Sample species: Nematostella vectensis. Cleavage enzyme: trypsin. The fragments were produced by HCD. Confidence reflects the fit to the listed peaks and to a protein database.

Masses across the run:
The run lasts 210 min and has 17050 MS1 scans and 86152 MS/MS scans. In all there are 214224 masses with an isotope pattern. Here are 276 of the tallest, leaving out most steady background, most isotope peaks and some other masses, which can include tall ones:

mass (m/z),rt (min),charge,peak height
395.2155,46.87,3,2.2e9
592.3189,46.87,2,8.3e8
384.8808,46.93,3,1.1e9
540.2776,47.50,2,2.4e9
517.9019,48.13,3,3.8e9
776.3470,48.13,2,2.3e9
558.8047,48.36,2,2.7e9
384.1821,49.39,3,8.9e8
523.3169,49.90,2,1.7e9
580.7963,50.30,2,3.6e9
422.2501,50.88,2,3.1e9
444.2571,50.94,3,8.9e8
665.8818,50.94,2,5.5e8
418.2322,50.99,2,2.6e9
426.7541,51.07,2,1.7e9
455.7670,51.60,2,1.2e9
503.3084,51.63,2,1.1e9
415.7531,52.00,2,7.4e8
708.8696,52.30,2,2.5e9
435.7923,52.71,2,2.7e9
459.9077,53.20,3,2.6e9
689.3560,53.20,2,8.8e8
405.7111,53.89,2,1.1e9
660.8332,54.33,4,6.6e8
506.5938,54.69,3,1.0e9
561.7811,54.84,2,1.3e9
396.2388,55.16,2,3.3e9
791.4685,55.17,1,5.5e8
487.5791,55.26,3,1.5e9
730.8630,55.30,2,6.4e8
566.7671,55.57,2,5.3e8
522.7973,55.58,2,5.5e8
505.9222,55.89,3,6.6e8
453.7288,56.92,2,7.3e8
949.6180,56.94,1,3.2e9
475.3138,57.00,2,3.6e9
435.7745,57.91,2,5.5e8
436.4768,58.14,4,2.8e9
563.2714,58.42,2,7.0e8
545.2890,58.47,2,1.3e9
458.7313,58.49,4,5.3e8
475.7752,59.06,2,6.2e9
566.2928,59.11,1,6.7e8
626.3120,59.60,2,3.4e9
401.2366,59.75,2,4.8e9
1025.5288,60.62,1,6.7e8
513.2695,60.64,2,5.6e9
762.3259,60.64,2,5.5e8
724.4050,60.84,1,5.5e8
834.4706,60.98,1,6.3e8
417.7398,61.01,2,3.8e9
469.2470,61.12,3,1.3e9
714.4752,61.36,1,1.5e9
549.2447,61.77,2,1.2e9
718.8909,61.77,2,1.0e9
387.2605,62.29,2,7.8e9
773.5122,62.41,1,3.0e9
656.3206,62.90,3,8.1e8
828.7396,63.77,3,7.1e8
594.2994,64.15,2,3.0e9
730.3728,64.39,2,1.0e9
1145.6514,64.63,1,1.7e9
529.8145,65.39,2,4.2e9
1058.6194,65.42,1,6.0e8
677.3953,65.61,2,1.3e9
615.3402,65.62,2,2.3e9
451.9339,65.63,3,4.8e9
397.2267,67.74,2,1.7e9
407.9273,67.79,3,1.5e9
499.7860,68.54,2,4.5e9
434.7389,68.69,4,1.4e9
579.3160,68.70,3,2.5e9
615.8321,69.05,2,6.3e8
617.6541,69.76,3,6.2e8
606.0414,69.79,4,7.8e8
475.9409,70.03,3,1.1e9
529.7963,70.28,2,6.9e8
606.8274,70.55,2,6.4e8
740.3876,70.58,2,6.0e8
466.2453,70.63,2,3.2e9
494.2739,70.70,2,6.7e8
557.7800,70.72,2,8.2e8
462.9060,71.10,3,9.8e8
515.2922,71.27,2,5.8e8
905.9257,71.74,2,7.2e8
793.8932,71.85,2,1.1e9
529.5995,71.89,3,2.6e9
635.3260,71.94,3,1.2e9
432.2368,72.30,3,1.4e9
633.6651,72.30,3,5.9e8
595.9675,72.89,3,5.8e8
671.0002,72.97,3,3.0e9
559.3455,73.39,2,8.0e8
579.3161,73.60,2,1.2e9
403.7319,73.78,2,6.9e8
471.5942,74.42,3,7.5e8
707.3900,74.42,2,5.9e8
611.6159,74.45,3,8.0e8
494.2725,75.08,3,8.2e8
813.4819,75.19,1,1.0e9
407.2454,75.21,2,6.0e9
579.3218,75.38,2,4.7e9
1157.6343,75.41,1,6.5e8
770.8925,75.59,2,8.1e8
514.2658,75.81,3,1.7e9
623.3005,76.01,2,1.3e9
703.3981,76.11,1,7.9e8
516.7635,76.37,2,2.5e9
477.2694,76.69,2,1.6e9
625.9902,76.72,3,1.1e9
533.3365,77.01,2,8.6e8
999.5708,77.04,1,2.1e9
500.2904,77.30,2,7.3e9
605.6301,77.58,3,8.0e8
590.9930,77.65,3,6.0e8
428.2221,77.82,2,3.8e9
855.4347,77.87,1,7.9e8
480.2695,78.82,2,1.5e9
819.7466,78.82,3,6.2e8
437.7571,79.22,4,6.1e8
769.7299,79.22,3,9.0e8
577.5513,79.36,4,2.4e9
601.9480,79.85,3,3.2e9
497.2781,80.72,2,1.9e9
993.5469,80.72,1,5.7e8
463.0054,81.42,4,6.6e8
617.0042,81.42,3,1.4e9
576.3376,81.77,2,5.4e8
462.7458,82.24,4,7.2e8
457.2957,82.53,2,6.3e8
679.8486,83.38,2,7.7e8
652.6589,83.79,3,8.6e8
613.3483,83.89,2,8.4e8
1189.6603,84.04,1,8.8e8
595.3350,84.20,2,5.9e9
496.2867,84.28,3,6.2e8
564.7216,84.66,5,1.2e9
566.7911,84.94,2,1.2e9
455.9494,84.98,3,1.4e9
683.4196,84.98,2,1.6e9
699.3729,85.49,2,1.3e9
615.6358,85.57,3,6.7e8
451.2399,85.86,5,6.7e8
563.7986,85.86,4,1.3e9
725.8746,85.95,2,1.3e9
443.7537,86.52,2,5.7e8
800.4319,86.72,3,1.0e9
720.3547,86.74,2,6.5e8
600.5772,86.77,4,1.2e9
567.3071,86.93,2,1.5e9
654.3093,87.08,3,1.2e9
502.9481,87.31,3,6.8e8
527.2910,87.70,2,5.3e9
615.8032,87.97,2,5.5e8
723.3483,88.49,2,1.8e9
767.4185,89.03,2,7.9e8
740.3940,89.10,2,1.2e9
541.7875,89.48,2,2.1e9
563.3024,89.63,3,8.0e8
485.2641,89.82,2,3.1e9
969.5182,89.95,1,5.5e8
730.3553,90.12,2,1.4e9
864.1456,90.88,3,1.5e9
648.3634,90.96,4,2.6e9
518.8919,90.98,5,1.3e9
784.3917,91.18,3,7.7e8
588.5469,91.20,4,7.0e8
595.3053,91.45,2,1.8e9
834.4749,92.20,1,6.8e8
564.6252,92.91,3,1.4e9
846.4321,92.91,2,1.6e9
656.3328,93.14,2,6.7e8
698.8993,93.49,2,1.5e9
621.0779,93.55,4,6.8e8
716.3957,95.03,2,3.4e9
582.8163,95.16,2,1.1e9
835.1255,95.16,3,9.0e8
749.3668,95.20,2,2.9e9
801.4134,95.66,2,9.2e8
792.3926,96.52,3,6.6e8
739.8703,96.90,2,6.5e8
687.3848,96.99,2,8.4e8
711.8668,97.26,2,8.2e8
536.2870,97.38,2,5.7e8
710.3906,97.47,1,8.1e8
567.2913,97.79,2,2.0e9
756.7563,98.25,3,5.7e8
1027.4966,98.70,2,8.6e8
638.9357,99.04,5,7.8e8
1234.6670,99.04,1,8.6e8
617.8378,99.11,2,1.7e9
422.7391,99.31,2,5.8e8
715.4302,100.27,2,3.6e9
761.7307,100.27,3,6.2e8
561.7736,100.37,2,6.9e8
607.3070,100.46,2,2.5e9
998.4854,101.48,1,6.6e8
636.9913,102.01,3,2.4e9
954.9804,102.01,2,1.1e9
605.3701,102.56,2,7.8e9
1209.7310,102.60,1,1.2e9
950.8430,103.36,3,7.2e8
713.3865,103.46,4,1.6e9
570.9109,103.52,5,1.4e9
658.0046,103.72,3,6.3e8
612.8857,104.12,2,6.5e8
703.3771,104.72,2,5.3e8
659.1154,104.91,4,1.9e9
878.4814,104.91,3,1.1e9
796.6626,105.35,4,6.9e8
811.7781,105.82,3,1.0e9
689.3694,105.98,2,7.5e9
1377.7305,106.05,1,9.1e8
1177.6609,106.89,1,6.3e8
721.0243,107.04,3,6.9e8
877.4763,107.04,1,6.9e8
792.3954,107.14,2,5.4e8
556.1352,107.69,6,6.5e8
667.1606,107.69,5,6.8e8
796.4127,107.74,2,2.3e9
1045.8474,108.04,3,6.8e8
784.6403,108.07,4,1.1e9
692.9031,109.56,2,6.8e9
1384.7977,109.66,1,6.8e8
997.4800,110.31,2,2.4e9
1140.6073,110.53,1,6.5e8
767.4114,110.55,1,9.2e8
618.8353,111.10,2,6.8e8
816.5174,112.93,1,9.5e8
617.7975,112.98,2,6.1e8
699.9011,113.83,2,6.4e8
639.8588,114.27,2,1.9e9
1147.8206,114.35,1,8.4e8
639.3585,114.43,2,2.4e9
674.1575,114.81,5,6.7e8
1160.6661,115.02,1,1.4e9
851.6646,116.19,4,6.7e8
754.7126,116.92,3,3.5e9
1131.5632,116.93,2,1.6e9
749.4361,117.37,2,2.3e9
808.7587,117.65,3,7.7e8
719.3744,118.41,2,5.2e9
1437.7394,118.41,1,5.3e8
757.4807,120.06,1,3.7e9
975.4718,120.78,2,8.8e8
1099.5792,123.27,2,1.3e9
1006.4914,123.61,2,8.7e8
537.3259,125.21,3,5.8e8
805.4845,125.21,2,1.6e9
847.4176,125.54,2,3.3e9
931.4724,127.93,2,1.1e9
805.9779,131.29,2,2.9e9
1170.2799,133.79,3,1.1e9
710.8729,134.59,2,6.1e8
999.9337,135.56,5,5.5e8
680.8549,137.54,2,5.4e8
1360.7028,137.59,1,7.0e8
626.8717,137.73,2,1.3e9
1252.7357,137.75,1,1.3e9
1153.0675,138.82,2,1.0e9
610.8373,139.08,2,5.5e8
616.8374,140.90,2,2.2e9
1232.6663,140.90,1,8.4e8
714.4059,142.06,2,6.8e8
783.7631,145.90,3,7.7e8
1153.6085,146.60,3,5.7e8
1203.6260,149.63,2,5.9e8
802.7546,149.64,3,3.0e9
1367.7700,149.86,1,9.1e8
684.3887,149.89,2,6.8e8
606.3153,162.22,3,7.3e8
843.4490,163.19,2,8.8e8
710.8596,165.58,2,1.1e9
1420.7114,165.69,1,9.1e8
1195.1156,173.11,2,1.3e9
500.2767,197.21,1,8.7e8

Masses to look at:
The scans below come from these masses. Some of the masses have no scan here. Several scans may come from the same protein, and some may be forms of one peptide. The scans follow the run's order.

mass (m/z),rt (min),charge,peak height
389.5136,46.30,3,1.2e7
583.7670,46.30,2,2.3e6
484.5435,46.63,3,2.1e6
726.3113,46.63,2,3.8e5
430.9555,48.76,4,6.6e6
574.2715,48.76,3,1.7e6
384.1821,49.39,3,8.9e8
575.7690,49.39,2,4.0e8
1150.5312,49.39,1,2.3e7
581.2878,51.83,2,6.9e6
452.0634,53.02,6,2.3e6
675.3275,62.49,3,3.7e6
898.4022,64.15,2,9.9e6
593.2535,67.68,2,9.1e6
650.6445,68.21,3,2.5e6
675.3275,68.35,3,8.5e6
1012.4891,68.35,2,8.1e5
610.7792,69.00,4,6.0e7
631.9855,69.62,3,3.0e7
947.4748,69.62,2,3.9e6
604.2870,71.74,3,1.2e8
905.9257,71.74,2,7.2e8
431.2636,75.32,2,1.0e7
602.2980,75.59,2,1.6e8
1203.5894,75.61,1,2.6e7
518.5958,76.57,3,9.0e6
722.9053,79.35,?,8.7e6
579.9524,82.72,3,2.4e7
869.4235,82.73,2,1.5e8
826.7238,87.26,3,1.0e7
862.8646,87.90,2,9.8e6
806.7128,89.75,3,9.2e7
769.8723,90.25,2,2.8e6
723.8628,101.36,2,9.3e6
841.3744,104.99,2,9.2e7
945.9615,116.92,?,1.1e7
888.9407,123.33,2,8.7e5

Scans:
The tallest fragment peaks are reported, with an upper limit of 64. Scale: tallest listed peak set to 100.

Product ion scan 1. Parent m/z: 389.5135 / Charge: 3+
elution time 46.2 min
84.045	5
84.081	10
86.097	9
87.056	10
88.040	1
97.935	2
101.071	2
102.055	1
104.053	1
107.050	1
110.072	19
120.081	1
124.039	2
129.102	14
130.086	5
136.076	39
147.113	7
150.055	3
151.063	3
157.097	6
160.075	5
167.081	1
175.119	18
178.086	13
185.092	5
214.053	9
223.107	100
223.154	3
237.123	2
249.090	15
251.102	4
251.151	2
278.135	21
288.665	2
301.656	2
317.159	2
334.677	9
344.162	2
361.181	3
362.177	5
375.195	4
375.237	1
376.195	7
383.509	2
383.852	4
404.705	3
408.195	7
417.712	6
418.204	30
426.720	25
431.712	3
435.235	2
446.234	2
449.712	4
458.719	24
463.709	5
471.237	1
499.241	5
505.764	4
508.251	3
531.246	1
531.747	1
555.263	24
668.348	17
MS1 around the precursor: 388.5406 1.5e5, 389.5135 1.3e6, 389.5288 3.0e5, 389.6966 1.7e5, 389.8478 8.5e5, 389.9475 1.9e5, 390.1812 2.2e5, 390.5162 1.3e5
Assigned peaks: 86.097 = immonium L/I, 88.040 = immonium D, 104.053 = immonium M, 110.072 = immonium H, 136.076 = immonium Y, 175.119 = y1, 223.107 = a2, 223.154 = internal LH-CO, 249.090 = internal TM(+15.99), 251.102 = b2, 251.151 = internal LH, 278.135 = y5^2, 334.677 = y6^2, 344.162 = internal TM(+15.99)L-H2O, 361.181 = y3, 362.177 = internal TM(+15.99)L, 376.195 = y7-CH4SO^2, 383.509 = parent-H2O^3, 408.195 = y7^2, 418.204 = y4, 426.720 = y8-CH4SO^2, 449.712 = y8-H2O^2, 458.719 = y8^2, 531.246 = y9-H2O^2, 531.747 = y9-H2O^2 iso1, 555.263 = y5, 668.348 = y6
Match: SYTM(+15.99)LHGADR
Estimated confidence: 0.99
Source protein: UMOD/GP2/OIT3-like D8C domain-containing protein (NEMVEDRAFT_v1g200164, A7RPI2)

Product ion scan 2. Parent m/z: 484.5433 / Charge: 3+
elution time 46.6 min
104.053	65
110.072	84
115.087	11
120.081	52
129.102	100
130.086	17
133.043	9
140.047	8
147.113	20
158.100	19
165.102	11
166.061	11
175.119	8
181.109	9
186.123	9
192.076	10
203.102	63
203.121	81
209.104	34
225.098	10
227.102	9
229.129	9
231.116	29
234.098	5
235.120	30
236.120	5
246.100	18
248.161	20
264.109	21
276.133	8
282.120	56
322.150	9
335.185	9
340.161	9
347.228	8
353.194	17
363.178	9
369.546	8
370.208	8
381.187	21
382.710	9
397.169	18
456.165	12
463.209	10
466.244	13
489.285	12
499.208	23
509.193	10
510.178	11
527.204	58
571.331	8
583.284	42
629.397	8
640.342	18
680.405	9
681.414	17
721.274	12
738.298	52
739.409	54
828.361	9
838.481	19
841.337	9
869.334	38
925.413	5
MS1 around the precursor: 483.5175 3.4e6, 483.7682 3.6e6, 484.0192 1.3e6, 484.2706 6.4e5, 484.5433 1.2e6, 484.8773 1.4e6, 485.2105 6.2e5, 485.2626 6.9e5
Assigned peaks: 104.053 = immonium M, 110.072 = immonium H, 133.043 = a1, 203.102 = y2, 264.109 = b5^2, 282.120 = internal GSH, 322.150 = y3-H2O, 340.161 = y3, 363.178 = internal HAPG, 381.187 = internal VGSH, 456.165 = b4, 463.209 = y10^2, 499.208 = a5, 509.193 = b5-H2O, 527.204 = b5, 583.284 = y6, 738.298 = b8, 828.361 = y9, 869.334 = b9, 925.413 = y10
Match: C(+57.02)GTHAPGGMVGSHPS
Estimated confidence: 0.99
Source protein: a variant or close relative of UMOD/GP2/OIT3-like D8C domain-containing protein (NEMVEDRAFT_v1g200164, A7RPI2)

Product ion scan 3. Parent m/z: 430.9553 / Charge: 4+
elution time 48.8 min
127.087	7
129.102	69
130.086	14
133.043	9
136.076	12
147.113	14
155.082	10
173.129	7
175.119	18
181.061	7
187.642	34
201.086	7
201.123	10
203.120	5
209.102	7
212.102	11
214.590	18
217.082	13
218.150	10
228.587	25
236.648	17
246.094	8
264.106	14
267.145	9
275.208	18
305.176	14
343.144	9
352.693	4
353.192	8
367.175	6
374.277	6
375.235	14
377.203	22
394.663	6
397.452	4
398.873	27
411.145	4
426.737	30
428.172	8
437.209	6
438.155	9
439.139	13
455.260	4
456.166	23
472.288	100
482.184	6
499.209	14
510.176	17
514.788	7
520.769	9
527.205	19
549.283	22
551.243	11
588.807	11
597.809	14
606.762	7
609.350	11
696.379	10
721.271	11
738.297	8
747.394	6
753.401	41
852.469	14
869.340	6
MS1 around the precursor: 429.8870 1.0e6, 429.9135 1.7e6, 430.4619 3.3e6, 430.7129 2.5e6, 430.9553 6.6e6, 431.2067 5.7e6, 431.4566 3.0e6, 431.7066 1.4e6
Compared with scan 2, this peptide measures about 269.18 Da heavier. The peaks in common include scan 2's b4, b5, b5^2, b8 and b9. Moved by the same mass, divided by the ion's charge: scan 2's y2 to 472.288 (y4 here), y3 to 609.350 (y5 here), y6 to 852.469 (y8 here), y10^2 to 597.809 (y12^2 here).
Assigned peaks: 127.087 = internal PG-CO, 133.043 = a1, 155.082 = internal PG, 173.129 = internal SL-CO, 175.119 = y1, 201.123 = internal SL, 209.102 = internal HA, 212.102 = internal PGG, 228.587 = b4^2, 236.648 = y4^2, 264.106 = b5^2, 305.176 = y5^2, 343.144 = internal PGGM, 367.175 = internal GTHA, 375.235 = y3, 377.203 = y7^2, 398.873 = y12^3, 426.737 = y8^2, 428.172 = a4, 438.155 = b4-H2O, 455.260 = y4-NH3, 456.166 = b4, 472.288 = y4, 499.209 = a5, 520.769 = y10^2, 527.205 = b5, 549.283 = y11^2, 597.809 = y12^2, 609.350 = y5, 696.379 = y6, 738.297 = b8, 753.401 = y7, 852.469 = y8, 869.340 = b9
Match: C(+57.02)GTHAPGGMVGSHPSLR
Estimated confidence: 0.99
Source protein: a variant or close relative of UMOD/GP2/OIT3-like D8C domain-containing protein (NEMVEDRAFT_v1g200164, A7RPI2)

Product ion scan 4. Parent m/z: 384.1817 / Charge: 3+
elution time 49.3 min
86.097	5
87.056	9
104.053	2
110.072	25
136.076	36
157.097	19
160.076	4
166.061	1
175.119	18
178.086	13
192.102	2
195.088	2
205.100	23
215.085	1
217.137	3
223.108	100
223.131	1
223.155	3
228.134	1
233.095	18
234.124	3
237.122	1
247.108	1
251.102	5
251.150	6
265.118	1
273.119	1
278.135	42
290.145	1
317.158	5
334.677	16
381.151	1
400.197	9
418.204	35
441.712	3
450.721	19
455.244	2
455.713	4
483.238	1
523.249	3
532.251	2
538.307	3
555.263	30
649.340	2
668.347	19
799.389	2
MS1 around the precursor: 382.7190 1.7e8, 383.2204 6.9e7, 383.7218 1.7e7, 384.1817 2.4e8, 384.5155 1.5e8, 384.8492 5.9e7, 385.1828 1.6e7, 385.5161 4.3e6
Compared with scan 1, this peptide measures about 16.00 Da lighter. Recurring here: scan 1's b2, y1, y4, y5, y5^2, y6 and y6^2. Shifted by that mass, divided by the ion's charge: scan 1's y7^2 to 400.197, y8^2 to 450.721.
Assigned peaks: 86.097 = immonium L/I, 104.053 = immonium M, 110.072 = immonium H, 136.076 = immonium Y, 175.119 = y1, 195.088 = internal HG, 223.108 = a2, 223.155 = internal LH-CO, 233.095 = b2-H2O, 237.122 = internal YT-CO, 247.108 = internal YT-H2O, 251.102 = b2, 251.150 = internal LH, 265.118 = internal YT, 273.119 = y2-NH3, 278.135 = y5^2, 290.145 = y2, 334.677 = y6^2, 381.151 = internal HGAD, 400.197 = y7^2, 418.204 = y4, 441.712 = y8-H2O^2, 450.721 = y8^2, 483.238 = internal TMLH, 523.249 = y9-H2O^2, 532.251 = y9^2, 555.263 = y5, 668.347 = y6, 799.389 = y7
Match: SYTMLHGADR
Estimated confidence: 0.99
Source protein: UMOD/GP2/OIT3-like D8C domain-containing protein (NEMVEDRAFT_v1g200164, A7RPI2)

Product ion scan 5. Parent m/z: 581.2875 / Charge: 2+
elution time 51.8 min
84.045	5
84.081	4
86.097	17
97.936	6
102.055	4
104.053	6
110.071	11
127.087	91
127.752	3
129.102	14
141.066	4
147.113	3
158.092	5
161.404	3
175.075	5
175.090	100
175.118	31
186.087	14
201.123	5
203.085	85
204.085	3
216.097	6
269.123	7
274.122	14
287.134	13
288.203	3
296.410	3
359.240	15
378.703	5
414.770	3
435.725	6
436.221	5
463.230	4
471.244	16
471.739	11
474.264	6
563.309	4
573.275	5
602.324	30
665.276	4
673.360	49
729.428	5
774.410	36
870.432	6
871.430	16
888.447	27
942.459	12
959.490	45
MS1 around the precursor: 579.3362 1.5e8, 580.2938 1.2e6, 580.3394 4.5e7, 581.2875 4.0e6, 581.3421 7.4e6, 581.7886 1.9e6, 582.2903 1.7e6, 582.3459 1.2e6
Assigned peaks: 84.045 = immonium Q-NH3, 86.097 = immonium L/I, 104.053 = immonium M, 158.092 = y1-NH3, 175.090 = a2, 175.118 = y1, 186.087 = internal AN, 203.085 = b2, 216.097 = internal NT, 269.123 = internal ANT-H2O, 274.122 = b3, 287.134 = internal ANT, 288.203 = y2, 359.240 = y3, 378.703 = y7-H2O^2, 435.725 = y8-H2O^2, 436.221 = y8-NH3^2, 471.244 = y9-H2O^2, 471.739 = y9-NH3^2, 474.264 = y4, 602.324 = y5, 673.360 = y6, 774.410 = y7, 871.430 = y8-NH3, 888.447 = y8, 942.459 = y9-NH3, 959.490 = y9
Match: AMANTAQN(+0.98)ALR
Estimated confidence: 0.98
Source protein: UMOD/GP2/OIT3-like D8C domain-containing protein (NEMVEDRAFT_v1g200164, A7RPI2)

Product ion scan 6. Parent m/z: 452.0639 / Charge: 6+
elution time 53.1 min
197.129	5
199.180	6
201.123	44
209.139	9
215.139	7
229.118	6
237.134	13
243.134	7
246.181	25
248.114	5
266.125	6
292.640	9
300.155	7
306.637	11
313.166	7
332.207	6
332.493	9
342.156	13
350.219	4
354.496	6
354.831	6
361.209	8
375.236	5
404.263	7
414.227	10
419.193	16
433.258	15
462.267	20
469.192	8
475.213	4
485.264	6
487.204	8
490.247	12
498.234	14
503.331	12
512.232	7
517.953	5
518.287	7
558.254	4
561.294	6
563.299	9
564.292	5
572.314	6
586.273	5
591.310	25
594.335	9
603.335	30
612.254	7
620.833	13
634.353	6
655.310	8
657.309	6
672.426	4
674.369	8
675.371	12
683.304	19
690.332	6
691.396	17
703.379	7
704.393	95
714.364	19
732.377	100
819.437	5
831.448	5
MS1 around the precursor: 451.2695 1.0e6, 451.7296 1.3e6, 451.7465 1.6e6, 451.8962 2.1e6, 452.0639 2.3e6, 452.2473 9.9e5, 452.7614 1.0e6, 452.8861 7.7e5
Assigned peaks: 306.637 = b5^2, 342.156 = b6^2, 404.263 = y3, 419.193 = b8^2, 475.213 = b4, 503.331 = y4, 512.232 = b9^2, 517.953 = y15^3, 518.287 = y15^3 iso1, 594.335 = y11^2, 655.310 = a6, 674.369 = y6-NH3, 675.371 = y6-NH3 iso1, 683.304 = b6, 691.396 = y6
Match: RC(+57.02)GTHAPGWMVGAHPTVAQGMVTRK as its M+2 isotope
Estimated confidence: 0.90
Source protein: UMOD/GP2/OIT3-like D8C domain-containing protein (NEMVEDRAFT_v1g200164, A7RPI2)

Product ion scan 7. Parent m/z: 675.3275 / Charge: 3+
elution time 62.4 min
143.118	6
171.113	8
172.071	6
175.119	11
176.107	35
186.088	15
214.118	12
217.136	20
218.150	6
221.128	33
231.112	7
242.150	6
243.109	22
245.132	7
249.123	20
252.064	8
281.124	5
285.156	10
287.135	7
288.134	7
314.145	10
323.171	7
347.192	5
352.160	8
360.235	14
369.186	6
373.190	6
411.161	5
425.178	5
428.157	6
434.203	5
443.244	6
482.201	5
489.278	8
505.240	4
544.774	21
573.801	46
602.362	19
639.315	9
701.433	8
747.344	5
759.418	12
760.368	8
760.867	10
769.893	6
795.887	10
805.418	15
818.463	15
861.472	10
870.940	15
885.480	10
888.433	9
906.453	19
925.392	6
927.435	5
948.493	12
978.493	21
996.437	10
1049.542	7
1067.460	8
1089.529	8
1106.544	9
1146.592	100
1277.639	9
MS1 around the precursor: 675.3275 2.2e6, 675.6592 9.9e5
Assigned peaks: 172.071 = internal GN, 175.119 = y1, 186.088 = internal GQ, 221.128 = a2, 231.112 = b2-H2O, 243.109 = internal AGN, 249.123 = b2, 287.135 = internal TGQ, 288.134 = b3-H2O, 314.145 = internal GQAG, 360.235 = y2, 373.190 = internal C(+57.02)VL, 434.203 = b4, 489.278 = y3, 505.240 = b5, 573.801 = y9^2, 602.362 = y4, 639.315 = y10^2, 701.433 = y5, 747.344 = b8, 760.368 = y13^2, 760.867 = y13^2 iso1, 795.887 = y14^2, 888.433 = y16^2, 948.493 = y7, 1049.542 = y8, 1146.592 = y9, 1277.639 = y10
Match: FTGQAGNAMPTSC(+57.02)VLEK(+57.02)R
Estimated confidence: 0.90
Source protein: UMOD/GP2/OIT3-like D8C domain-containing protein (NEMVEDRAFT_v1g200164, A7RPI2)

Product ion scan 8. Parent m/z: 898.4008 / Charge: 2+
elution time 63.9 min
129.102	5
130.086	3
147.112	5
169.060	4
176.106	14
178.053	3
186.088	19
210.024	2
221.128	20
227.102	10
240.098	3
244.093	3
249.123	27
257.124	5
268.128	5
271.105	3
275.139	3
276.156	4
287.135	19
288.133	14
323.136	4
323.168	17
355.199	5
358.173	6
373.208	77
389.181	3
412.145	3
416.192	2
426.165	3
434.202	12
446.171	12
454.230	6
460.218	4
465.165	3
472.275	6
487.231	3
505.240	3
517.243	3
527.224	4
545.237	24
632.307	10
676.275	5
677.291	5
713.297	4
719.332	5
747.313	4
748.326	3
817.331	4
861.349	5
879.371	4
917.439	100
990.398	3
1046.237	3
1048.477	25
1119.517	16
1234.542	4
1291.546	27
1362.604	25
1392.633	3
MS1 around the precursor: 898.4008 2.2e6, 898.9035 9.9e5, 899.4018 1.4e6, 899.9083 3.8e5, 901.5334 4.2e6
Assigned peaks: 129.102 = y1-H2O, 130.086 = y1-NH3, 147.112 = y1, 186.088 = internal GQ, 221.128 = a2, 227.102 = internal PE, 244.093 = internal AGN(+0.98), 249.123 = b2, 257.124 = internal GQA, 276.156 = y2, 287.135 = internal TGQ, 288.133 = b3-H2O, 355.199 = y3-H2O, 358.173 = internal TGQA, 373.208 = y3, 416.192 = b4-H2O, 434.202 = b4, 446.171 = internal PTSC(+57.02), 472.275 = y4, 487.231 = b5-H2O, 505.240 = b5, 545.237 = b6-NH3, 632.307 = y5, 677.291 = b7, 719.332 = y6, 748.326 = b8, 861.349 = b9-H2O, 879.371 = b9, 917.439 = y8, 1048.477 = y9, 1119.517 = y10, 1234.542 = y11, 1362.604 = y13
Match: FTGQAGN(+0.98)AMPTSC(+57.02)VPEK
Estimated confidence: 0.99
Source protein: a variant or close relative of UMOD/GP2/OIT3-like D8C domain-containing protein (NEMVEDRAFT_v1g200164, A7RPI2)

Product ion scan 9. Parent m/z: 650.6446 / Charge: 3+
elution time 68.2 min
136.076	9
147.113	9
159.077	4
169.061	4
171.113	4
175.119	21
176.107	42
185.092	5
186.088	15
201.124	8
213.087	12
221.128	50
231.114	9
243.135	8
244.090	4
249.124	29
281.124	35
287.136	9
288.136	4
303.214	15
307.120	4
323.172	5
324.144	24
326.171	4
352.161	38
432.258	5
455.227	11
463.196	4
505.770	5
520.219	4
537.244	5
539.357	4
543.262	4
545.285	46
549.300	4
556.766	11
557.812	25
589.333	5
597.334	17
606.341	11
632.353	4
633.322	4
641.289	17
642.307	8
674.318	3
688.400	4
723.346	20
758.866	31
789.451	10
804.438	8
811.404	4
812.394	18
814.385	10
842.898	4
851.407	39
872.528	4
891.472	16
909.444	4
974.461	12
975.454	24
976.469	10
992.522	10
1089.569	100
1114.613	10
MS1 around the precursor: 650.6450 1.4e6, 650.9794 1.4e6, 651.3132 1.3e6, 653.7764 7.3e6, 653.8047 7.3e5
Compared with scan 7, this peptide measures about 74.05 Da lighter. The peaks in common include scan 7's b2 and y1. Shifted by that mass, divided by the ion's charge: that scan's y13^2 to 723.346, y14^2 to 758.866, y16^2 to 851.407.
Assigned peaks: 159.077 = internal TG, 169.061 = internal N(-17.03)A, 175.119 = y1, 186.088 = internal GQ, 221.128 = a2, 231.114 = b2-H2O, 243.135 = internal LE, 249.124 = b2, 287.136 = internal TGQ, 288.136 = b3-H2O, 303.214 = y2, 432.258 = y3, 545.285 = y9^2, 723.346 = y13^2, 758.866 = y14^2, 804.438 = y6, 814.385 = y15-NH3^2, 842.898 = y16-NH3^2, 851.407 = y16^2, 891.472 = y7, 992.522 = y8, 1089.569 = y9
Match: FTGQAGN(-17.03)AMPTSC(+57.02)VLEKR
Estimated confidence: 0.70
Next best: something else (confidence 0.30)
Source protein: UMOD/GP2/OIT3-like D8C domain-containing protein (NEMVEDRAFT_v1g200164, A7RPI2), if the peptide is right

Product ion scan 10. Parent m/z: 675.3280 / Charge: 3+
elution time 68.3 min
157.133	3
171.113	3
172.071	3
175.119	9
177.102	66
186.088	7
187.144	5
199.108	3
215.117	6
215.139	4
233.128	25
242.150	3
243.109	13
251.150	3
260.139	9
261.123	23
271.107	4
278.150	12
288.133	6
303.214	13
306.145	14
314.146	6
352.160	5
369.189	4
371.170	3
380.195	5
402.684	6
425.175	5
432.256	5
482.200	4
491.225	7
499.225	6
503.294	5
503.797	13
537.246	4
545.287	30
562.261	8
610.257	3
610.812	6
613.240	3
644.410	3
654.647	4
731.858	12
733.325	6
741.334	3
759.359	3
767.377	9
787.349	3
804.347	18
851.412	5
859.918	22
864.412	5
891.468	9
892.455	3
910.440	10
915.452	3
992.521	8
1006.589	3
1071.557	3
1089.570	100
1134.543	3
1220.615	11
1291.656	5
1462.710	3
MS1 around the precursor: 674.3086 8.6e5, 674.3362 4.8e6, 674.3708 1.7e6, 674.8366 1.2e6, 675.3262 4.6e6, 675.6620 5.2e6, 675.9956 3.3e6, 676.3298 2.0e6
Assigned peaks: 171.113 = internal PT-CO, 172.071 = internal GN, 175.119 = y1, 177.102 = a1, 186.088 = internal GQ, 199.108 = internal PT, 243.109 = internal AGN, 278.150 = a2, 288.133 = b2-H2O, 303.214 = y2, 306.145 = b2, 314.146 = internal GQAG, 371.170 = internal QAGN, 432.256 = y3, 491.225 = b4, 545.287 = y9^2, 562.261 = b5, 610.812 = y10^2, 644.410 = y5, 731.858 = y13^2, 733.325 = b7, 767.377 = y14^2, 851.412 = y16-NH3^2, 859.918 = y16^2, 891.468 = y7, 910.440 = y17^2, 992.521 = y8, 1071.557 = y9-H2O, 1089.570 = y9, 1220.615 = y10, 1291.656 = y11, 1462.710 = y13
Match: (+57.02)-FTGQAGNAMPTSC(+57.02)VLEKR
Estimated confidence: 0.85
Next best: something else (confidence 0.15)
Source protein: UMOD/GP2/OIT3-like D8C domain-containing protein (NEMVEDRAFT_v1g200164, A7RPI2)

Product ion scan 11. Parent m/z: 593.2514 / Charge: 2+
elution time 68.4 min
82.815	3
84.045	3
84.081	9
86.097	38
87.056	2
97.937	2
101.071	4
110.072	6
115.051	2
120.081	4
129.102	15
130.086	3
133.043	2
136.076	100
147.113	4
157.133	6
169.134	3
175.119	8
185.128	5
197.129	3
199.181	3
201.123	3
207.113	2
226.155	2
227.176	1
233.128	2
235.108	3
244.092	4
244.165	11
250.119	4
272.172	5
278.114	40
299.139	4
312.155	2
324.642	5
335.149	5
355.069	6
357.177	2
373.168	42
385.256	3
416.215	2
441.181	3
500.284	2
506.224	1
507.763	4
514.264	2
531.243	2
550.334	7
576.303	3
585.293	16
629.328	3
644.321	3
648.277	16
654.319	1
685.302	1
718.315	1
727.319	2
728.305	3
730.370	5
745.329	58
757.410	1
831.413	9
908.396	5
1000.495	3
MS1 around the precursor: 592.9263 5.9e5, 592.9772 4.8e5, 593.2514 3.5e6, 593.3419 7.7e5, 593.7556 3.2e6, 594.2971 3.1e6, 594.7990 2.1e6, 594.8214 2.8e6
Assigned peaks: 84.045 = immonium E-H2O, 87.056 = a1, 115.051 = b1, 133.043 = immonium C(cam), 136.076 = immonium Y, 175.119 = y1, 250.119 = a2, 278.114 = b2, 324.642 = y5^2, 335.149 = y2, 373.168 = y6^2, 441.181 = b3, 648.277 = y5, 727.319 = y6-H2O, 728.305 = y6-NH3, 745.329 = y6, 908.396 = y7
Match: (+43.01)-AYYPPSEC(+57.02)R
Estimated confidence: 0.85
Next best: something else (confidence 0.15)
Source protein: UMOD/GP2/OIT3-like D8C domain-containing protein (NEMVEDRAFT_v1g200164, A7RPI2)

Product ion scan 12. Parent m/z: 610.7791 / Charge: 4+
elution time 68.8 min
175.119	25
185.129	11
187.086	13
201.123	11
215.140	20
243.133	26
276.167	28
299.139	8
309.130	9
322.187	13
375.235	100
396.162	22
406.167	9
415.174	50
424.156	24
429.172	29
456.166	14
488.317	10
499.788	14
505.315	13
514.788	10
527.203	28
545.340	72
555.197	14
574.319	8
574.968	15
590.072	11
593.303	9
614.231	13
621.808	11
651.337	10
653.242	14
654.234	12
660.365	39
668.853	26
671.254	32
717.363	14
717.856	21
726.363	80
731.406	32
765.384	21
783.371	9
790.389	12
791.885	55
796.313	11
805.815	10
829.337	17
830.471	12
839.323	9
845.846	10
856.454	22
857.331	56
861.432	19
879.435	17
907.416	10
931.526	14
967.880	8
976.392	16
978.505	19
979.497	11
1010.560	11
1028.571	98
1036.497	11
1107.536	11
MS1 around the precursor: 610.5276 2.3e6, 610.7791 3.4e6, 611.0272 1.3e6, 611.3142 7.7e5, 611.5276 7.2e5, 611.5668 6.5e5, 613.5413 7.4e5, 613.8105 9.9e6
Assigned peaks: 175.119 = y1, 201.123 = internal TV, 276.167 = y2, 309.130 = internal GNH, 375.235 = y3, 424.156 = internal DGNH, 488.317 = y4, 514.788 = y10^2, 545.340 = y5, 574.319 = y11-H2O^2, 654.234 = b7-H2O, 660.365 = y6, 668.853 = y13^2, 717.363 = y14-H2O^2, 717.856 = y14-NH3^2, 726.363 = y14^2, 731.406 = y7, 783.371 = y15-NH3^2, 791.885 = y15^2, 805.815 = b15^2, 830.471 = y8, 931.526 = y9, 967.880 = b19-H2O^2, 1010.560 = y10-H2O, 1028.571 = y10, 1107.536 = y21-H2O^2
Match: C(+47.98)GTHAPGWMDGNHPTVADGIVTR
Estimated confidence: 0.80
Next best: something else (confidence 0.20)
Source protein: a variant or close relative of UMOD/GP2/OIT3-like D8C domain-containing protein (NEMVEDRAFT_v1g200164, A7RPI2), if the peptide is right

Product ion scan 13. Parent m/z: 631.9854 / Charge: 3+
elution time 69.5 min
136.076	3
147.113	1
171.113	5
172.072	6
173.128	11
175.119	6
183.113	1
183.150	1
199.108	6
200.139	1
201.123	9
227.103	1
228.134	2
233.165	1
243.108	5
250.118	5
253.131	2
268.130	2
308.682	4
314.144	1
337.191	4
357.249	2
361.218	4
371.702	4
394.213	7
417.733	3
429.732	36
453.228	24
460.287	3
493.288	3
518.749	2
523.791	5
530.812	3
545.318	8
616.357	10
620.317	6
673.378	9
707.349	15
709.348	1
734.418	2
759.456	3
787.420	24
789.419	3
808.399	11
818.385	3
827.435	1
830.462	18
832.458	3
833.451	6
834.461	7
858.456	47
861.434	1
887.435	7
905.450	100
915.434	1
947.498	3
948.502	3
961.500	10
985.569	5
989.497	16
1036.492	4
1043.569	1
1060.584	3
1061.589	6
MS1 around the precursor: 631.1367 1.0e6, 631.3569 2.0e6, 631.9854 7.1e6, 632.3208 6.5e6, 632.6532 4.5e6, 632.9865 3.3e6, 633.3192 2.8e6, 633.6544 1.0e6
Assigned peaks: 171.113 = internal LG, 172.072 = internal GN, 175.119 = y1, 199.108 = internal PT, 243.108 = internal AGN, 308.682 = b6^2, 314.144 = internal AAGN, 337.191 = b7^2, 361.218 = y3, 394.213 = b8^2, 429.732 = b9^2, 453.228 = y8^2, 460.287 = y4, 518.749 = y9^2, 545.318 = b5, 616.357 = b6, 620.317 = y5, 673.378 = b7, 707.349 = y6, 787.420 = b8, 808.399 = y7, 830.462 = a9, 858.456 = b9, 887.435 = y8-H2O, 905.450 = y8, 961.500 = a10, 989.497 = b10, 1036.492 = y9
Match: RFLGAAGNAMPTSC(+57.02)VSVR
Estimated confidence: 0.99
Source protein: a variant or close relative of UMOD/GP2/OIT3-like D8C domain-containing protein (NEMVEDRAFT_v1g200164, A7RPI2)

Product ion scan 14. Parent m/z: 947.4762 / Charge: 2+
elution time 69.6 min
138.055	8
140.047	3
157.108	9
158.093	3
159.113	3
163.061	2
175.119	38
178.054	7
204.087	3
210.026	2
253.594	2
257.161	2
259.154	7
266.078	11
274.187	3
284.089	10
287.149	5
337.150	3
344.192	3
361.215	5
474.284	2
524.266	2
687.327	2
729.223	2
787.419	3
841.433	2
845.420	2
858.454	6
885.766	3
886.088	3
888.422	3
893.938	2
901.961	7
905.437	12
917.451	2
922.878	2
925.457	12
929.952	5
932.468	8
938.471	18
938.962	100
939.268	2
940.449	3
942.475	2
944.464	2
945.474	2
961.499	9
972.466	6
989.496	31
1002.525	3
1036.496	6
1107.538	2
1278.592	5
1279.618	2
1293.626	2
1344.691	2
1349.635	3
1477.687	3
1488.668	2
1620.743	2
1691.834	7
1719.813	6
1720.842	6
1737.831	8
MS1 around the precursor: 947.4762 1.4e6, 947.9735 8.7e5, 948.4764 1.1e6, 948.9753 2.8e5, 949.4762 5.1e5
Same neutral mass as scan 13, at another charge and at about the same time. Recurring here: scan 13's b8, b9, b10, y1, y3, y8 and y9.
Assigned peaks: 157.108 = y1-H2O, 158.093 = y1-NH3, 175.119 = y1, 257.161 = y2-NH3, 274.187 = y2, 287.149 = b2-NH3, 344.192 = y3-NH3, 361.215 = y3, 474.284 = b4, 787.419 = b8, 841.433 = b9-NH3, 858.454 = b9, 888.422 = y8-NH3, 905.437 = y8, 938.471 = parent-H2O^2, 938.962 = parent-NH3^2, 961.499 = a10, 972.466 = b10-NH3, 989.496 = b10, 1036.496 = y9, 1107.538 = y10, 1278.592 = y12, 1349.635 = y13, 1477.687 = y15, 1620.743 = b16, 1691.834 = a17, 1719.813 = b17, 1720.842 = y17-NH3, 1737.831 = y17
Match: RFLGAAGNAMPTSC(+57.02)VSVR
Estimated confidence: 0.99
Source protein: a variant or close relative of UMOD/GP2/OIT3-like D8C domain-containing protein (NEMVEDRAFT_v1g200164, A7RPI2)

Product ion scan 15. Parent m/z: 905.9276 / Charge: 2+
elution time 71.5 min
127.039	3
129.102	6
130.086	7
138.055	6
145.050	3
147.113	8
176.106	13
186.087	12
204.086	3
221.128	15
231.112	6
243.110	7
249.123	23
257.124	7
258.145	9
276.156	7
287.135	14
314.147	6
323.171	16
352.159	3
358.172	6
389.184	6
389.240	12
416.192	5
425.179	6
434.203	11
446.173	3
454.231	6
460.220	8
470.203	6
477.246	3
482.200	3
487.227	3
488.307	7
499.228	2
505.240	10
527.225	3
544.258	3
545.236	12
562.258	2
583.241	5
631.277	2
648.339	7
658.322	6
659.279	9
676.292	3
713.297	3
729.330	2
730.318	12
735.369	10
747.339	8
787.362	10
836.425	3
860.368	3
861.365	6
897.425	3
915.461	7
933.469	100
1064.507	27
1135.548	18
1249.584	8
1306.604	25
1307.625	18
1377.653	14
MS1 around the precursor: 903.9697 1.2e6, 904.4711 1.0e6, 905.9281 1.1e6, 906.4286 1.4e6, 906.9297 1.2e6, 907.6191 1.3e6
Against scan 7, this peptide measures about 213.12 Da lighter. The peaks in common include that scan's b2, b4, b5 and b8. Shifted by that mass: scan 7's y2 to 147.113 (y1 here), y3 to 276.156 (y2 here), y4 to 389.240 (y3 here), y5 to 488.307 (y4 here), y7 to 735.369 (y6 here).
Assigned peaks: 129.102 = y1-H2O, 130.086 = y1-NH3, 147.113 = y1, 186.087 = internal GQ, 221.128 = a2, 231.112 = b2-H2O, 243.110 = internal AGN, 249.123 = b2, 257.124 = internal GQA, 258.145 = y2-H2O, 276.156 = y2, 287.135 = internal TGQ, 314.147 = internal GQAG, 358.172 = internal TGQA, 389.240 = y3, 416.192 = b4-H2O, 434.203 = b4, 446.173 = internal PTSC(+57.02), 460.220 = internal SC(+57.02)VL, 477.246 = a5, 487.227 = b5-H2O, 488.307 = y4, 505.240 = b5, 544.258 = b6-H2O, 545.236 = b6-NH3, 562.258 = b6, 648.339 = y5, 658.322 = internal PTSC(+57.02)VL, 659.279 = b7-NH3, 729.330 = b8-H2O, 730.318 = b8-NH3, 735.369 = y6, 747.339 = b8, 836.425 = y7, 860.368 = b9-H2O, 861.365 = b9-NH3, 915.461 = y8-H2O, 933.469 = y8, 1064.507 = y9, 1135.548 = y10, 1249.584 = y11, 1306.604 = y12, 1377.653 = y13
Match: FTGQAGNAMPTSC(+57.02)VLEK
Estimated confidence: 0.99
Source protein: UMOD/GP2/OIT3-like D8C domain-containing protein (NEMVEDRAFT_v1g200164, A7RPI2)

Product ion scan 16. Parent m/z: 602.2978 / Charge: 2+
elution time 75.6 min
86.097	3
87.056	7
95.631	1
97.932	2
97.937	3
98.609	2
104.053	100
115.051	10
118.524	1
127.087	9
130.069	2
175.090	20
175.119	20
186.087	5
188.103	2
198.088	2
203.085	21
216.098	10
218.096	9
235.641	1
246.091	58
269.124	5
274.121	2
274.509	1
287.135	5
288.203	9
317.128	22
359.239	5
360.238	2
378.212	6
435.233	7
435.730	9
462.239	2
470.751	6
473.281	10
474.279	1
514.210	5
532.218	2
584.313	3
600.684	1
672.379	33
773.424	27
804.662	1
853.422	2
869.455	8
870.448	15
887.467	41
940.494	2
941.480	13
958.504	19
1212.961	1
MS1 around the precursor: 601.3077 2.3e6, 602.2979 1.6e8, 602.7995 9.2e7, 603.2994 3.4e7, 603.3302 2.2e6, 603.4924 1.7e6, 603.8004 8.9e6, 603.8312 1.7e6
Compared with scan 5, this peptide measures about 42.02 Da heavier. The peaks in common include scan 5's y1, y2 and y3.
Assigned peaks: 86.097 = immonium L/I, 87.056 = a1, 104.053 = immonium M, 115.051 = b1, 175.090 = internal MA-CO, 175.119 = y1, 186.087 = internal AN, 188.103 = internal NT-CO, 198.088 = internal NT-H2O, 203.085 = internal MA, 216.098 = internal NT, 218.096 = a2, 246.091 = b2, 269.124 = internal ANT-H2O, 287.135 = internal ANT, 288.203 = y2, 317.128 = b3, 359.239 = y3, 378.212 = y7-H2O^2, 435.233 = y8-H2O^2, 435.730 = y8-NH3^2, 470.751 = y9-H2O^2, 473.281 = y4, 514.210 = b5-H2O, 532.218 = b5, 584.313 = y5-NH3, 672.379 = y6, 773.424 = y7, 869.455 = y8-H2O, 870.448 = y8-NH3, 887.467 = y8, 940.494 = y9-H2O, 941.480 = y9-NH3, 958.504 = y9
Match: (+43.01)-AMANTAQNALR
Estimated confidence: 0.85
Next best: something else (confidence 0.15)
Source protein: UMOD/GP2/OIT3-like D8C domain-containing protein (NEMVEDRAFT_v1g200164, A7RPI2)

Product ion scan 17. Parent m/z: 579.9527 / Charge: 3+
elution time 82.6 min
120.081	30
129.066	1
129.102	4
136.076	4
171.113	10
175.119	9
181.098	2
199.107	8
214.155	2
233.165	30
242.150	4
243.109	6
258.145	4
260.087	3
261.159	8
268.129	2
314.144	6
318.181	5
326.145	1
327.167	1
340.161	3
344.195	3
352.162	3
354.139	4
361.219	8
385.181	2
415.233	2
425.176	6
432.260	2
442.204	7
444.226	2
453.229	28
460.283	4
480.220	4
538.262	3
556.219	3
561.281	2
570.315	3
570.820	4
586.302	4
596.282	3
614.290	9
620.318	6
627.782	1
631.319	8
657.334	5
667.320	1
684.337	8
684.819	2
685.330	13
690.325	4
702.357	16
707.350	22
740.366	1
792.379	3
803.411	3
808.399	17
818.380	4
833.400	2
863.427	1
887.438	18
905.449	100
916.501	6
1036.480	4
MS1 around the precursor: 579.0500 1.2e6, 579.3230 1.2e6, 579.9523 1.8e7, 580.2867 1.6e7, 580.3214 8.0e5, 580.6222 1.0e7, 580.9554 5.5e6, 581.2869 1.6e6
Against scan 13, this peptide measures about 156.10 Da lighter. Recurring here: scan 13's y1, y3, y4, y5, y6, y7, y8 and y8^2. Moved by the same mass: scan 13's b8 to 631.319 (b7 here), b9 to 702.357 (b8 here), b10 to 833.400 (b9 here).
Assigned peaks: 120.081 = immonium F, 129.066 = internal GA, 171.113 = internal LG, 175.119 = y1, 181.098 = internal PT-H2O, 199.107 = internal PT, 233.165 = a2, 242.150 = internal LGA, 243.109 = internal AGN, 261.159 = b2, 314.144 = internal AAGN, 318.181 = b3, 344.195 = y3-NH3, 361.219 = y3, 444.226 = y8-H2O^2, 453.229 = y8^2, 460.283 = y4, 614.290 = b7-NH3, 620.318 = y5, 631.319 = b7, 685.330 = b8-NH3, 690.325 = y6-NH3, 702.357 = b8, 707.350 = y6, 808.399 = y7, 833.400 = b9, 887.438 = y8-H2O, 905.449 = y8
Match: FLGAAGNAMPTSC(+57.02)VSVR
Estimated confidence: 0.99
Source protein: a variant or close relative of UMOD/GP2/OIT3-like D8C domain-containing protein (NEMVEDRAFT_v1g200164, A7RPI2)

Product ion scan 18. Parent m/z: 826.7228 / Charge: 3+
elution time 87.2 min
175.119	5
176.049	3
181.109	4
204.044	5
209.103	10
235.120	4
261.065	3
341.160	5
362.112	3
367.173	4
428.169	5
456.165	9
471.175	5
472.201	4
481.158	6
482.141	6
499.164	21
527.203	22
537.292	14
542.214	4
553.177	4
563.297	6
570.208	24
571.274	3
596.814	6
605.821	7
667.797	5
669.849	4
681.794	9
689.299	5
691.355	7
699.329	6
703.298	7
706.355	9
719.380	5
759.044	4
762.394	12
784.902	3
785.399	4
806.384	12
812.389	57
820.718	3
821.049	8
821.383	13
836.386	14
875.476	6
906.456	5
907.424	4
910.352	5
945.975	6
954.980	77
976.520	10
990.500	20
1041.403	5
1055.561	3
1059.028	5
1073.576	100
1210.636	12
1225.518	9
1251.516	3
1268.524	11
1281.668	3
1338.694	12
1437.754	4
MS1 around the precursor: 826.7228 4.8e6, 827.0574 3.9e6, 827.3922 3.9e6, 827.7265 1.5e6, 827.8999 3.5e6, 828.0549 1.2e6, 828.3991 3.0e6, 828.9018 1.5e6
Assigned peaks: 175.119 = y1, 176.049 = a1, 181.109 = internal HA-CO, 204.044 = b1, 209.103 = internal HA, 235.120 = internal HP, 261.065 = b2, 341.160 = internal PGW, 362.112 = b3, 367.173 = internal GTHA, 472.201 = internal PGWM, 481.158 = b4-H2O, 537.292 = y10^2, 542.214 = a5, 563.297 = y5, 570.208 = b5, 596.814 = y11-H2O^2, 605.821 = y11^2, 669.849 = y13^2, 691.355 = y6, 703.298 = b13^2, 706.355 = y20^3, 719.380 = y14^2, 759.044 = y22^3, 762.394 = y7, 784.902 = y15^2, 785.399 = y15^2 iso1, 820.718 = parent-H2O^3, 821.049 = parent-NH3^3, 821.383 = parent-NH3^3 iso1, 875.476 = y8, 906.456 = y17^2, 945.975 = y18-H2O^2, 954.980 = y18^2, 976.520 = y9, 990.500 = y19^2, 1041.403 = b9, 1055.561 = y10-H2O, 1059.028 = y20^2, 1073.576 = y10, 1210.636 = y11, 1268.524 = b12, 1281.668 = y12, 1338.694 = y13, 1437.754 = y14
Match: (+43.01)-C(+57.02)GTHAPGWMVGAHPTLAQGMVTR
Estimated confidence: 0.90
Source protein: a variant or close relative of UMOD/GP2/OIT3-like D8C domain-containing protein (NEMVEDRAFT_v1g200164, A7RPI2)

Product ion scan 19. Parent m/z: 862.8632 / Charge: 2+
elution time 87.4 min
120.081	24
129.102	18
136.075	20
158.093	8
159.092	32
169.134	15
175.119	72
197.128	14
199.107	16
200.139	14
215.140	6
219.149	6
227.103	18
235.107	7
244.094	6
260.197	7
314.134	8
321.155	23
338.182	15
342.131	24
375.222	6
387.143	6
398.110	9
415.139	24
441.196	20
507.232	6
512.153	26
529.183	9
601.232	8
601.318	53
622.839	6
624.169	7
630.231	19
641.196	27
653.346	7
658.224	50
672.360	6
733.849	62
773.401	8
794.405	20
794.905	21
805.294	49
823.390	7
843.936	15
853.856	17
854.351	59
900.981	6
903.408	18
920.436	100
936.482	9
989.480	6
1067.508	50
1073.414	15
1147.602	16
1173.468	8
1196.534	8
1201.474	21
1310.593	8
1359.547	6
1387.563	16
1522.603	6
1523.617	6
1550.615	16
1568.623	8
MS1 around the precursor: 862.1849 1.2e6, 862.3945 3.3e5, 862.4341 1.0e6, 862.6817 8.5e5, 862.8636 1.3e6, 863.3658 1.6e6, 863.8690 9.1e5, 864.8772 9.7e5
Assigned peaks: 120.081 = immonium F, 136.075 = immonium Y, 158.093 = y1-NH3, 159.092 = immonium W, 175.119 = y1, 244.094 = internal NE, 321.155 = y2-NH3, 338.182 = y2, 387.143 = a3, 398.110 = b3-NH3, 415.139 = b3, 507.232 = y3-NH3, 512.153 = b4-NH3, 529.183 = b4, 601.232 = b10^2, 630.231 = a5, 641.196 = b5-NH3, 658.224 = b5, 733.849 = y11^2, 805.294 = b6, 823.390 = y6, 853.856 = parent-H2O^2, 854.351 = parent-NH3^2, 903.408 = y7-NH3, 920.436 = y7, 1067.508 = y8, 1073.414 = b9, 1173.468 = a10, 1201.474 = b10, 1310.593 = y10, 1359.547 = a11, 1387.563 = b11, 1550.615 = b12
Match: C(+39.99)DRNEFPGNQWYR
Estimated confidence: 0.75
Next best: something else (confidence 0.25)
Source protein: a variant or close relative of UMOD/GP2/OIT3-like D8C domain-containing protein (NEMVEDRAFT_v1g200164, A7RPI2), if the peptide is right

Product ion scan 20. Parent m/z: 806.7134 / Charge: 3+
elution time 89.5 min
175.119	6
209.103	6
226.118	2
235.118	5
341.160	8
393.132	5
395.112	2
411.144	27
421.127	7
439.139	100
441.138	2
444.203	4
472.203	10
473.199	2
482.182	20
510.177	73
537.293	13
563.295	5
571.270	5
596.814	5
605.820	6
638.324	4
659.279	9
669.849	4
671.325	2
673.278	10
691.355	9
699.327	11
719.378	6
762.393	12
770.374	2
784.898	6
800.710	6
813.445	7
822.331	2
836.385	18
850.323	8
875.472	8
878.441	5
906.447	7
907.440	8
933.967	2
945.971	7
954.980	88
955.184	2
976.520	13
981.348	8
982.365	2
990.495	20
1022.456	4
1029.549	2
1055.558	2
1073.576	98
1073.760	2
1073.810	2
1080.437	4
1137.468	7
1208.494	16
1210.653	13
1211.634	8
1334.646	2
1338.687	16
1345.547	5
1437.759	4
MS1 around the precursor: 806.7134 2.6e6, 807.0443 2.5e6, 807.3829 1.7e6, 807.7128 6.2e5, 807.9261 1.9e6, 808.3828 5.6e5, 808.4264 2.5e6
Against scan 18, the neutral mass is about 60.03 Da lighter. Shared peaks include scan 18's y13, y13^2, y14, y14^2, y15^2, y17^2, y18^2 and y19^2. Moved by the same mass, divided by the ion's charge: that scan's b5 to 510.177, b12 to 1208.494, b13^2 to 673.278.
Assigned peaks: 175.119 = y1, 209.103 = internal HA, 226.118 = internal APG, 235.118 = internal HP, 341.160 = internal PGW, 411.144 = a4, 421.127 = b4-H2O, 439.139 = b4, 472.203 = internal PGWM, 482.182 = b9-H2O^2, 510.177 = b5, 537.293 = y10^2, 563.295 = y5, 571.270 = internal PGWMV, 596.814 = y11-H2O^2, 605.820 = y11^2, 669.849 = y13^2, 673.278 = b13^2, 691.355 = y6, 719.378 = y14^2, 762.393 = y7, 784.898 = y15^2, 800.710 = parent-H2O^3, 822.331 = a8, 850.323 = b8, 875.472 = y8, 906.447 = y17^2, 945.971 = y18-H2O^2, 954.980 = y18^2, 976.520 = y9, 990.495 = y19^2, 1022.456 = b20^2, 1055.558 = y10-H2O, 1073.576 = y10, 1080.437 = b10, 1137.468 = b11, 1208.494 = b12, 1210.653 = y11, 1338.687 = y13, 1345.547 = b13, 1437.759 = y14
Match: C(+39.99)GTHAPGWMVGAHPTLAQGMVTR
Estimated confidence: 0.70
Next best: something else (confidence 0.30)
Source protein: a variant or close relative of UMOD/GP2/OIT3-like D8C domain-containing protein (NEMVEDRAFT_v1g200164, A7RPI2), if the peptide is right

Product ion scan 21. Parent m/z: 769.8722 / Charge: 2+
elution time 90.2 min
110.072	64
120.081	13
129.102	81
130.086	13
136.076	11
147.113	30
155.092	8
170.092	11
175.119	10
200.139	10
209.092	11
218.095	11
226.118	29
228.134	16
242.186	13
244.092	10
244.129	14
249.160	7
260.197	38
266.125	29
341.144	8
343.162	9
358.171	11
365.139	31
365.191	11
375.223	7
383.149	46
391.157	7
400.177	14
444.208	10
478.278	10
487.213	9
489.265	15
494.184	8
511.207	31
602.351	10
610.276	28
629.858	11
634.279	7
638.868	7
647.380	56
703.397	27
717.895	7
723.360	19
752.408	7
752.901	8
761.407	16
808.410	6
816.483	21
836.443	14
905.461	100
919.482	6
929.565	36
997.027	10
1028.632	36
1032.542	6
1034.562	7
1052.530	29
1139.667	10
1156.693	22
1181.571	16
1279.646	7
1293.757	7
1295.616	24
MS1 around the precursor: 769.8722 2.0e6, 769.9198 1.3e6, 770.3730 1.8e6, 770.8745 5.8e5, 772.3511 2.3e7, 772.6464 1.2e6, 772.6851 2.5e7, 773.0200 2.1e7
Assigned peaks: 120.081 = immonium F, 136.076 = immonium Y, 175.119 = y1, 226.118 = b2-H2O, 244.129 = b2, 341.144 = b3-NH3, 358.171 = b3, 487.213 = b4, 634.279 = b5, 808.410 = y6, 905.461 = y7, 1052.530 = y8, 1181.571 = y9, 1295.616 = y10
Match: DKNEFPGNLWYR
Estimated confidence: 0.99
Source protein: UMOD/GP2/OIT3-like D8C domain-containing protein (NEMVEDRAFT_v1g200164, A7RPI2)

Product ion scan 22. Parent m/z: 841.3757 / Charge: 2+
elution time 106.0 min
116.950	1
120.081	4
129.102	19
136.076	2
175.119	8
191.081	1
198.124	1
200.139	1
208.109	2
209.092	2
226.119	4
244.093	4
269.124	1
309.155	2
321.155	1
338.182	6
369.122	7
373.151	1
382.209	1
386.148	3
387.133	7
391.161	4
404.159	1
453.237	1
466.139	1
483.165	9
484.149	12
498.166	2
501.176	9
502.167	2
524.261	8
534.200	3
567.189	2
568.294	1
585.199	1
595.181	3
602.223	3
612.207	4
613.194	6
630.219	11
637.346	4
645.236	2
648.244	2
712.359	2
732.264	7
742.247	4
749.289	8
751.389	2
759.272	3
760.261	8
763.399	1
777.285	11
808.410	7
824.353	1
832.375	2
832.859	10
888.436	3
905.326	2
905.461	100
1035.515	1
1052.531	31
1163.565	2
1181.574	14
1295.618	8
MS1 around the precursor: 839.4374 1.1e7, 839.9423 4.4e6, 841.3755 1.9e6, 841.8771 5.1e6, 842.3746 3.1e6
Assigned peaks: none made
Match: none found

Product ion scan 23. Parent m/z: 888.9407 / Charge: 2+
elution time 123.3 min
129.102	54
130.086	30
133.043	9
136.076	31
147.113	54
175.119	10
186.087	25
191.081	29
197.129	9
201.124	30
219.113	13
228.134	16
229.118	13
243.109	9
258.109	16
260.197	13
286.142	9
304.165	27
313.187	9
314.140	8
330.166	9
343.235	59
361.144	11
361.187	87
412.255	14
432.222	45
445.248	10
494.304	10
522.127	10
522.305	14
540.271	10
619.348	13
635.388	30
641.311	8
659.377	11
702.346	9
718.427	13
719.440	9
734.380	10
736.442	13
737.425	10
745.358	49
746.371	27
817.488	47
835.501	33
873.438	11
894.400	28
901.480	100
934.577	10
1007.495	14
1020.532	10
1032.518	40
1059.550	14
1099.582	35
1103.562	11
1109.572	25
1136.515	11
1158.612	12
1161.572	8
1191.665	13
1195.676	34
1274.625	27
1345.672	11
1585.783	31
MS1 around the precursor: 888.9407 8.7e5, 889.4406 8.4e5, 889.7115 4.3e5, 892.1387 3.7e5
Assigned peaks: 129.102 = y1-H2O, 130.086 = y1-NH3, 133.043 = immonium C(cam), 147.113 = y1, 186.087 = internal NA, 191.081 = b1, 197.129 = internal PV, 243.109 = internal AGN, 286.142 = internal PTS, 304.165 = b2, 313.187 = internal LGAA, 343.235 = y3, 361.187 = b3, 432.222 = b4, 745.358 = b8, 901.480 = y8, 1032.518 = y9, 1103.562 = y10, 1274.625 = y12, 1345.672 = y13
Match: (+43.01)-FLGAAGNAMPTSC(+57.02)IPVK
Estimated confidence: 0.90
Source protein: a variant or close relative of UMOD/GP2/OIT3-like D8C domain-containing protein (NEMVEDRAFT_v1g200164, A7RPI2)

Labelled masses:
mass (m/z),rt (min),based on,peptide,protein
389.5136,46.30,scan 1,SYTM(+15.99)LHGADR,UMOD/GP2/OIT3-like D8C domain-containing protein (A7RPI2)
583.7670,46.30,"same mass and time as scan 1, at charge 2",SYTM(+15.99)LHGADR,UMOD/GP2/OIT3-like D8C domain-containing protein (A7RPI2)
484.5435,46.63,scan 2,C(+57.02)GTHAPGGMVGSHPS,a variant or close relative of UMOD/GP2/OIT3-like D8C domain-containing protein (A7RPI2)
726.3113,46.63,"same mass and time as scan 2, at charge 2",C(+57.02)GTHAPGGMVGSHPS,a variant or close relative of UMOD/GP2/OIT3-like D8C domain-containing protein (A7RPI2)
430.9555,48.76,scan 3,C(+57.02)GTHAPGGMVGSHPSLR,a variant or close relative of UMOD/GP2/OIT3-like D8C domain-containing protein (A7RPI2)
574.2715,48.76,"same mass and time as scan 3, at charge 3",C(+57.02)GTHAPGGMVGSHPSLR,a variant or close relative of UMOD/GP2/OIT3-like D8C domain-containing protein (A7RPI2)
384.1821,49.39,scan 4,SYTMLHGADR,UMOD/GP2/OIT3-like D8C domain-containing protein (A7RPI2)
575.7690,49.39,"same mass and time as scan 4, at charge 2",SYTMLHGADR,UMOD/GP2/OIT3-like D8C domain-containing protein (A7RPI2)
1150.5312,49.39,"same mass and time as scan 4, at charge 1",SYTMLHGADR,UMOD/GP2/OIT3-like D8C domain-containing protein (A7RPI2)
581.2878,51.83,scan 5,AMANTAQN(+0.98)ALR,UMOD/GP2/OIT3-like D8C domain-containing protein (A7RPI2)
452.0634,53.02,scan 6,RC(+57.02)GTHAPGWMVGAHPTVAQGMVTRK as its M+2 isotope,UMOD/GP2/OIT3-like D8C domain-containing protein (A7RPI2)
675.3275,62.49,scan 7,FTGQAGNAMPTSC(+57.02)VLEK(+57.02)R,UMOD/GP2/OIT3-like D8C domain-containing protein (A7RPI2)
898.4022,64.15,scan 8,FTGQAGN(+0.98)AMPTSC(+57.02)VPEK,a variant or close relative of UMOD/GP2/OIT3-like D8C domain-containing protein (A7RPI2)
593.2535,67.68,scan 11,(+43.01)-AYYPPSEC(+57.02)R,UMOD/GP2/OIT3-like D8C domain-containing protein (A7RPI2)
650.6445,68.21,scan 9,FTGQAGN(-17.03)AMPTSC(+57.02)VLEKR (uncertain),"UMOD/GP2/OIT3-like D8C domain-containing protein (A7RPI2), if the peptide is right"
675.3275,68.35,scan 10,(+57.02)-FTGQAGNAMPTSC(+57.02)VLEKR,UMOD/GP2/OIT3-like D8C domain-containing protein (A7RPI2)
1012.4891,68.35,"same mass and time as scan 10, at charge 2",(+57.02)-FTGQAGNAMPTSC(+57.02)VLEKR,UMOD/GP2/OIT3-like D8C domain-containing protein (A7RPI2)
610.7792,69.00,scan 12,C(+47.98)GTHAPGWMDGNHPTVADGIVTR (uncertain),"a variant or close relative of UMOD/GP2/OIT3-like D8C domain-containing protein (A7RPI2), if the peptide is right"
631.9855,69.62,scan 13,RFLGAAGNAMPTSC(+57.02)VSVR,a variant or close relative of UMOD/GP2/OIT3-like D8C domain-containing protein (A7RPI2)
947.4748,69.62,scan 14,RFLGAAGNAMPTSC(+57.02)VSVR,a variant or close relative of UMOD/GP2/OIT3-like D8C domain-containing protein (A7RPI2)
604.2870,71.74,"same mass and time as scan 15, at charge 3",FTGQAGNAMPTSC(+57.02)VLEK,UMOD/GP2/OIT3-like D8C domain-containing protein (A7RPI2)
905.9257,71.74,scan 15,FTGQAGNAMPTSC(+57.02)VLEK,UMOD/GP2/OIT3-like D8C domain-containing protein (A7RPI2)
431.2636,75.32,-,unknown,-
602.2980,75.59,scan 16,(+43.01)-AMANTAQNALR,UMOD/GP2/OIT3-like D8C domain-containing protein (A7RPI2)
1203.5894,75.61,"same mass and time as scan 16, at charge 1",(+43.01)-AMANTAQNALR,UMOD/GP2/OIT3-like D8C domain-containing protein (A7RPI2)
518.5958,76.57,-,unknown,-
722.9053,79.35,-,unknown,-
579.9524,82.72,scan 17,FLGAAGNAMPTSC(+57.02)VSVR,a variant or close relative of UMOD/GP2/OIT3-like D8C domain-containing protein (A7RPI2)
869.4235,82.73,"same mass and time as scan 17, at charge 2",FLGAAGNAMPTSC(+57.02)VSVR,a variant or close relative of UMOD/GP2/OIT3-like D8C domain-containing protein (A7RPI2)
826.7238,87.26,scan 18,(+43.01)-C(+57.02)GTHAPGWMVGAHPTLAQGMVTR,a variant or close relative of UMOD/GP2/OIT3-like D8C domain-containing protein (A7RPI2)
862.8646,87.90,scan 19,C(+39.99)DRNEFPGNQWYR (uncertain),"a variant or close relative of UMOD/GP2/OIT3-like D8C domain-containing protein (A7RPI2), if the peptide is right"
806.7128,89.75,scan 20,C(+39.99)GTHAPGWMVGAHPTLAQGMVTR (uncertain),"a variant or close relative of UMOD/GP2/OIT3-like D8C domain-containing protein (A7RPI2), if the peptide is right"
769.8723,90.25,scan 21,DKNEFPGNLWYR,UMOD/GP2/OIT3-like D8C domain-containing protein (A7RPI2)
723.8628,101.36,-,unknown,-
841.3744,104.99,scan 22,unknown,-
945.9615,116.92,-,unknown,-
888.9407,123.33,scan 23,(+43.01)-FLGAAGNAMPTSC(+57.02)IPVK,a variant or close relative of UMOD/GP2/OIT3-like D8C domain-containing protein (A7RPI2)

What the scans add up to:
- Scans 1, 2, 3, 4, 5, 6, 7, 8, 10, 11, 13, 14, 15, 16, 17, 18, 21 and 23: 14 peptides of UMOD/GP2/OIT3-like D8C domain-containing protein (NEMVEDRAFT_v1g200164, A7RPI2) or of its close relatives. Scans 9, 12, 19 and 20 may belong here too.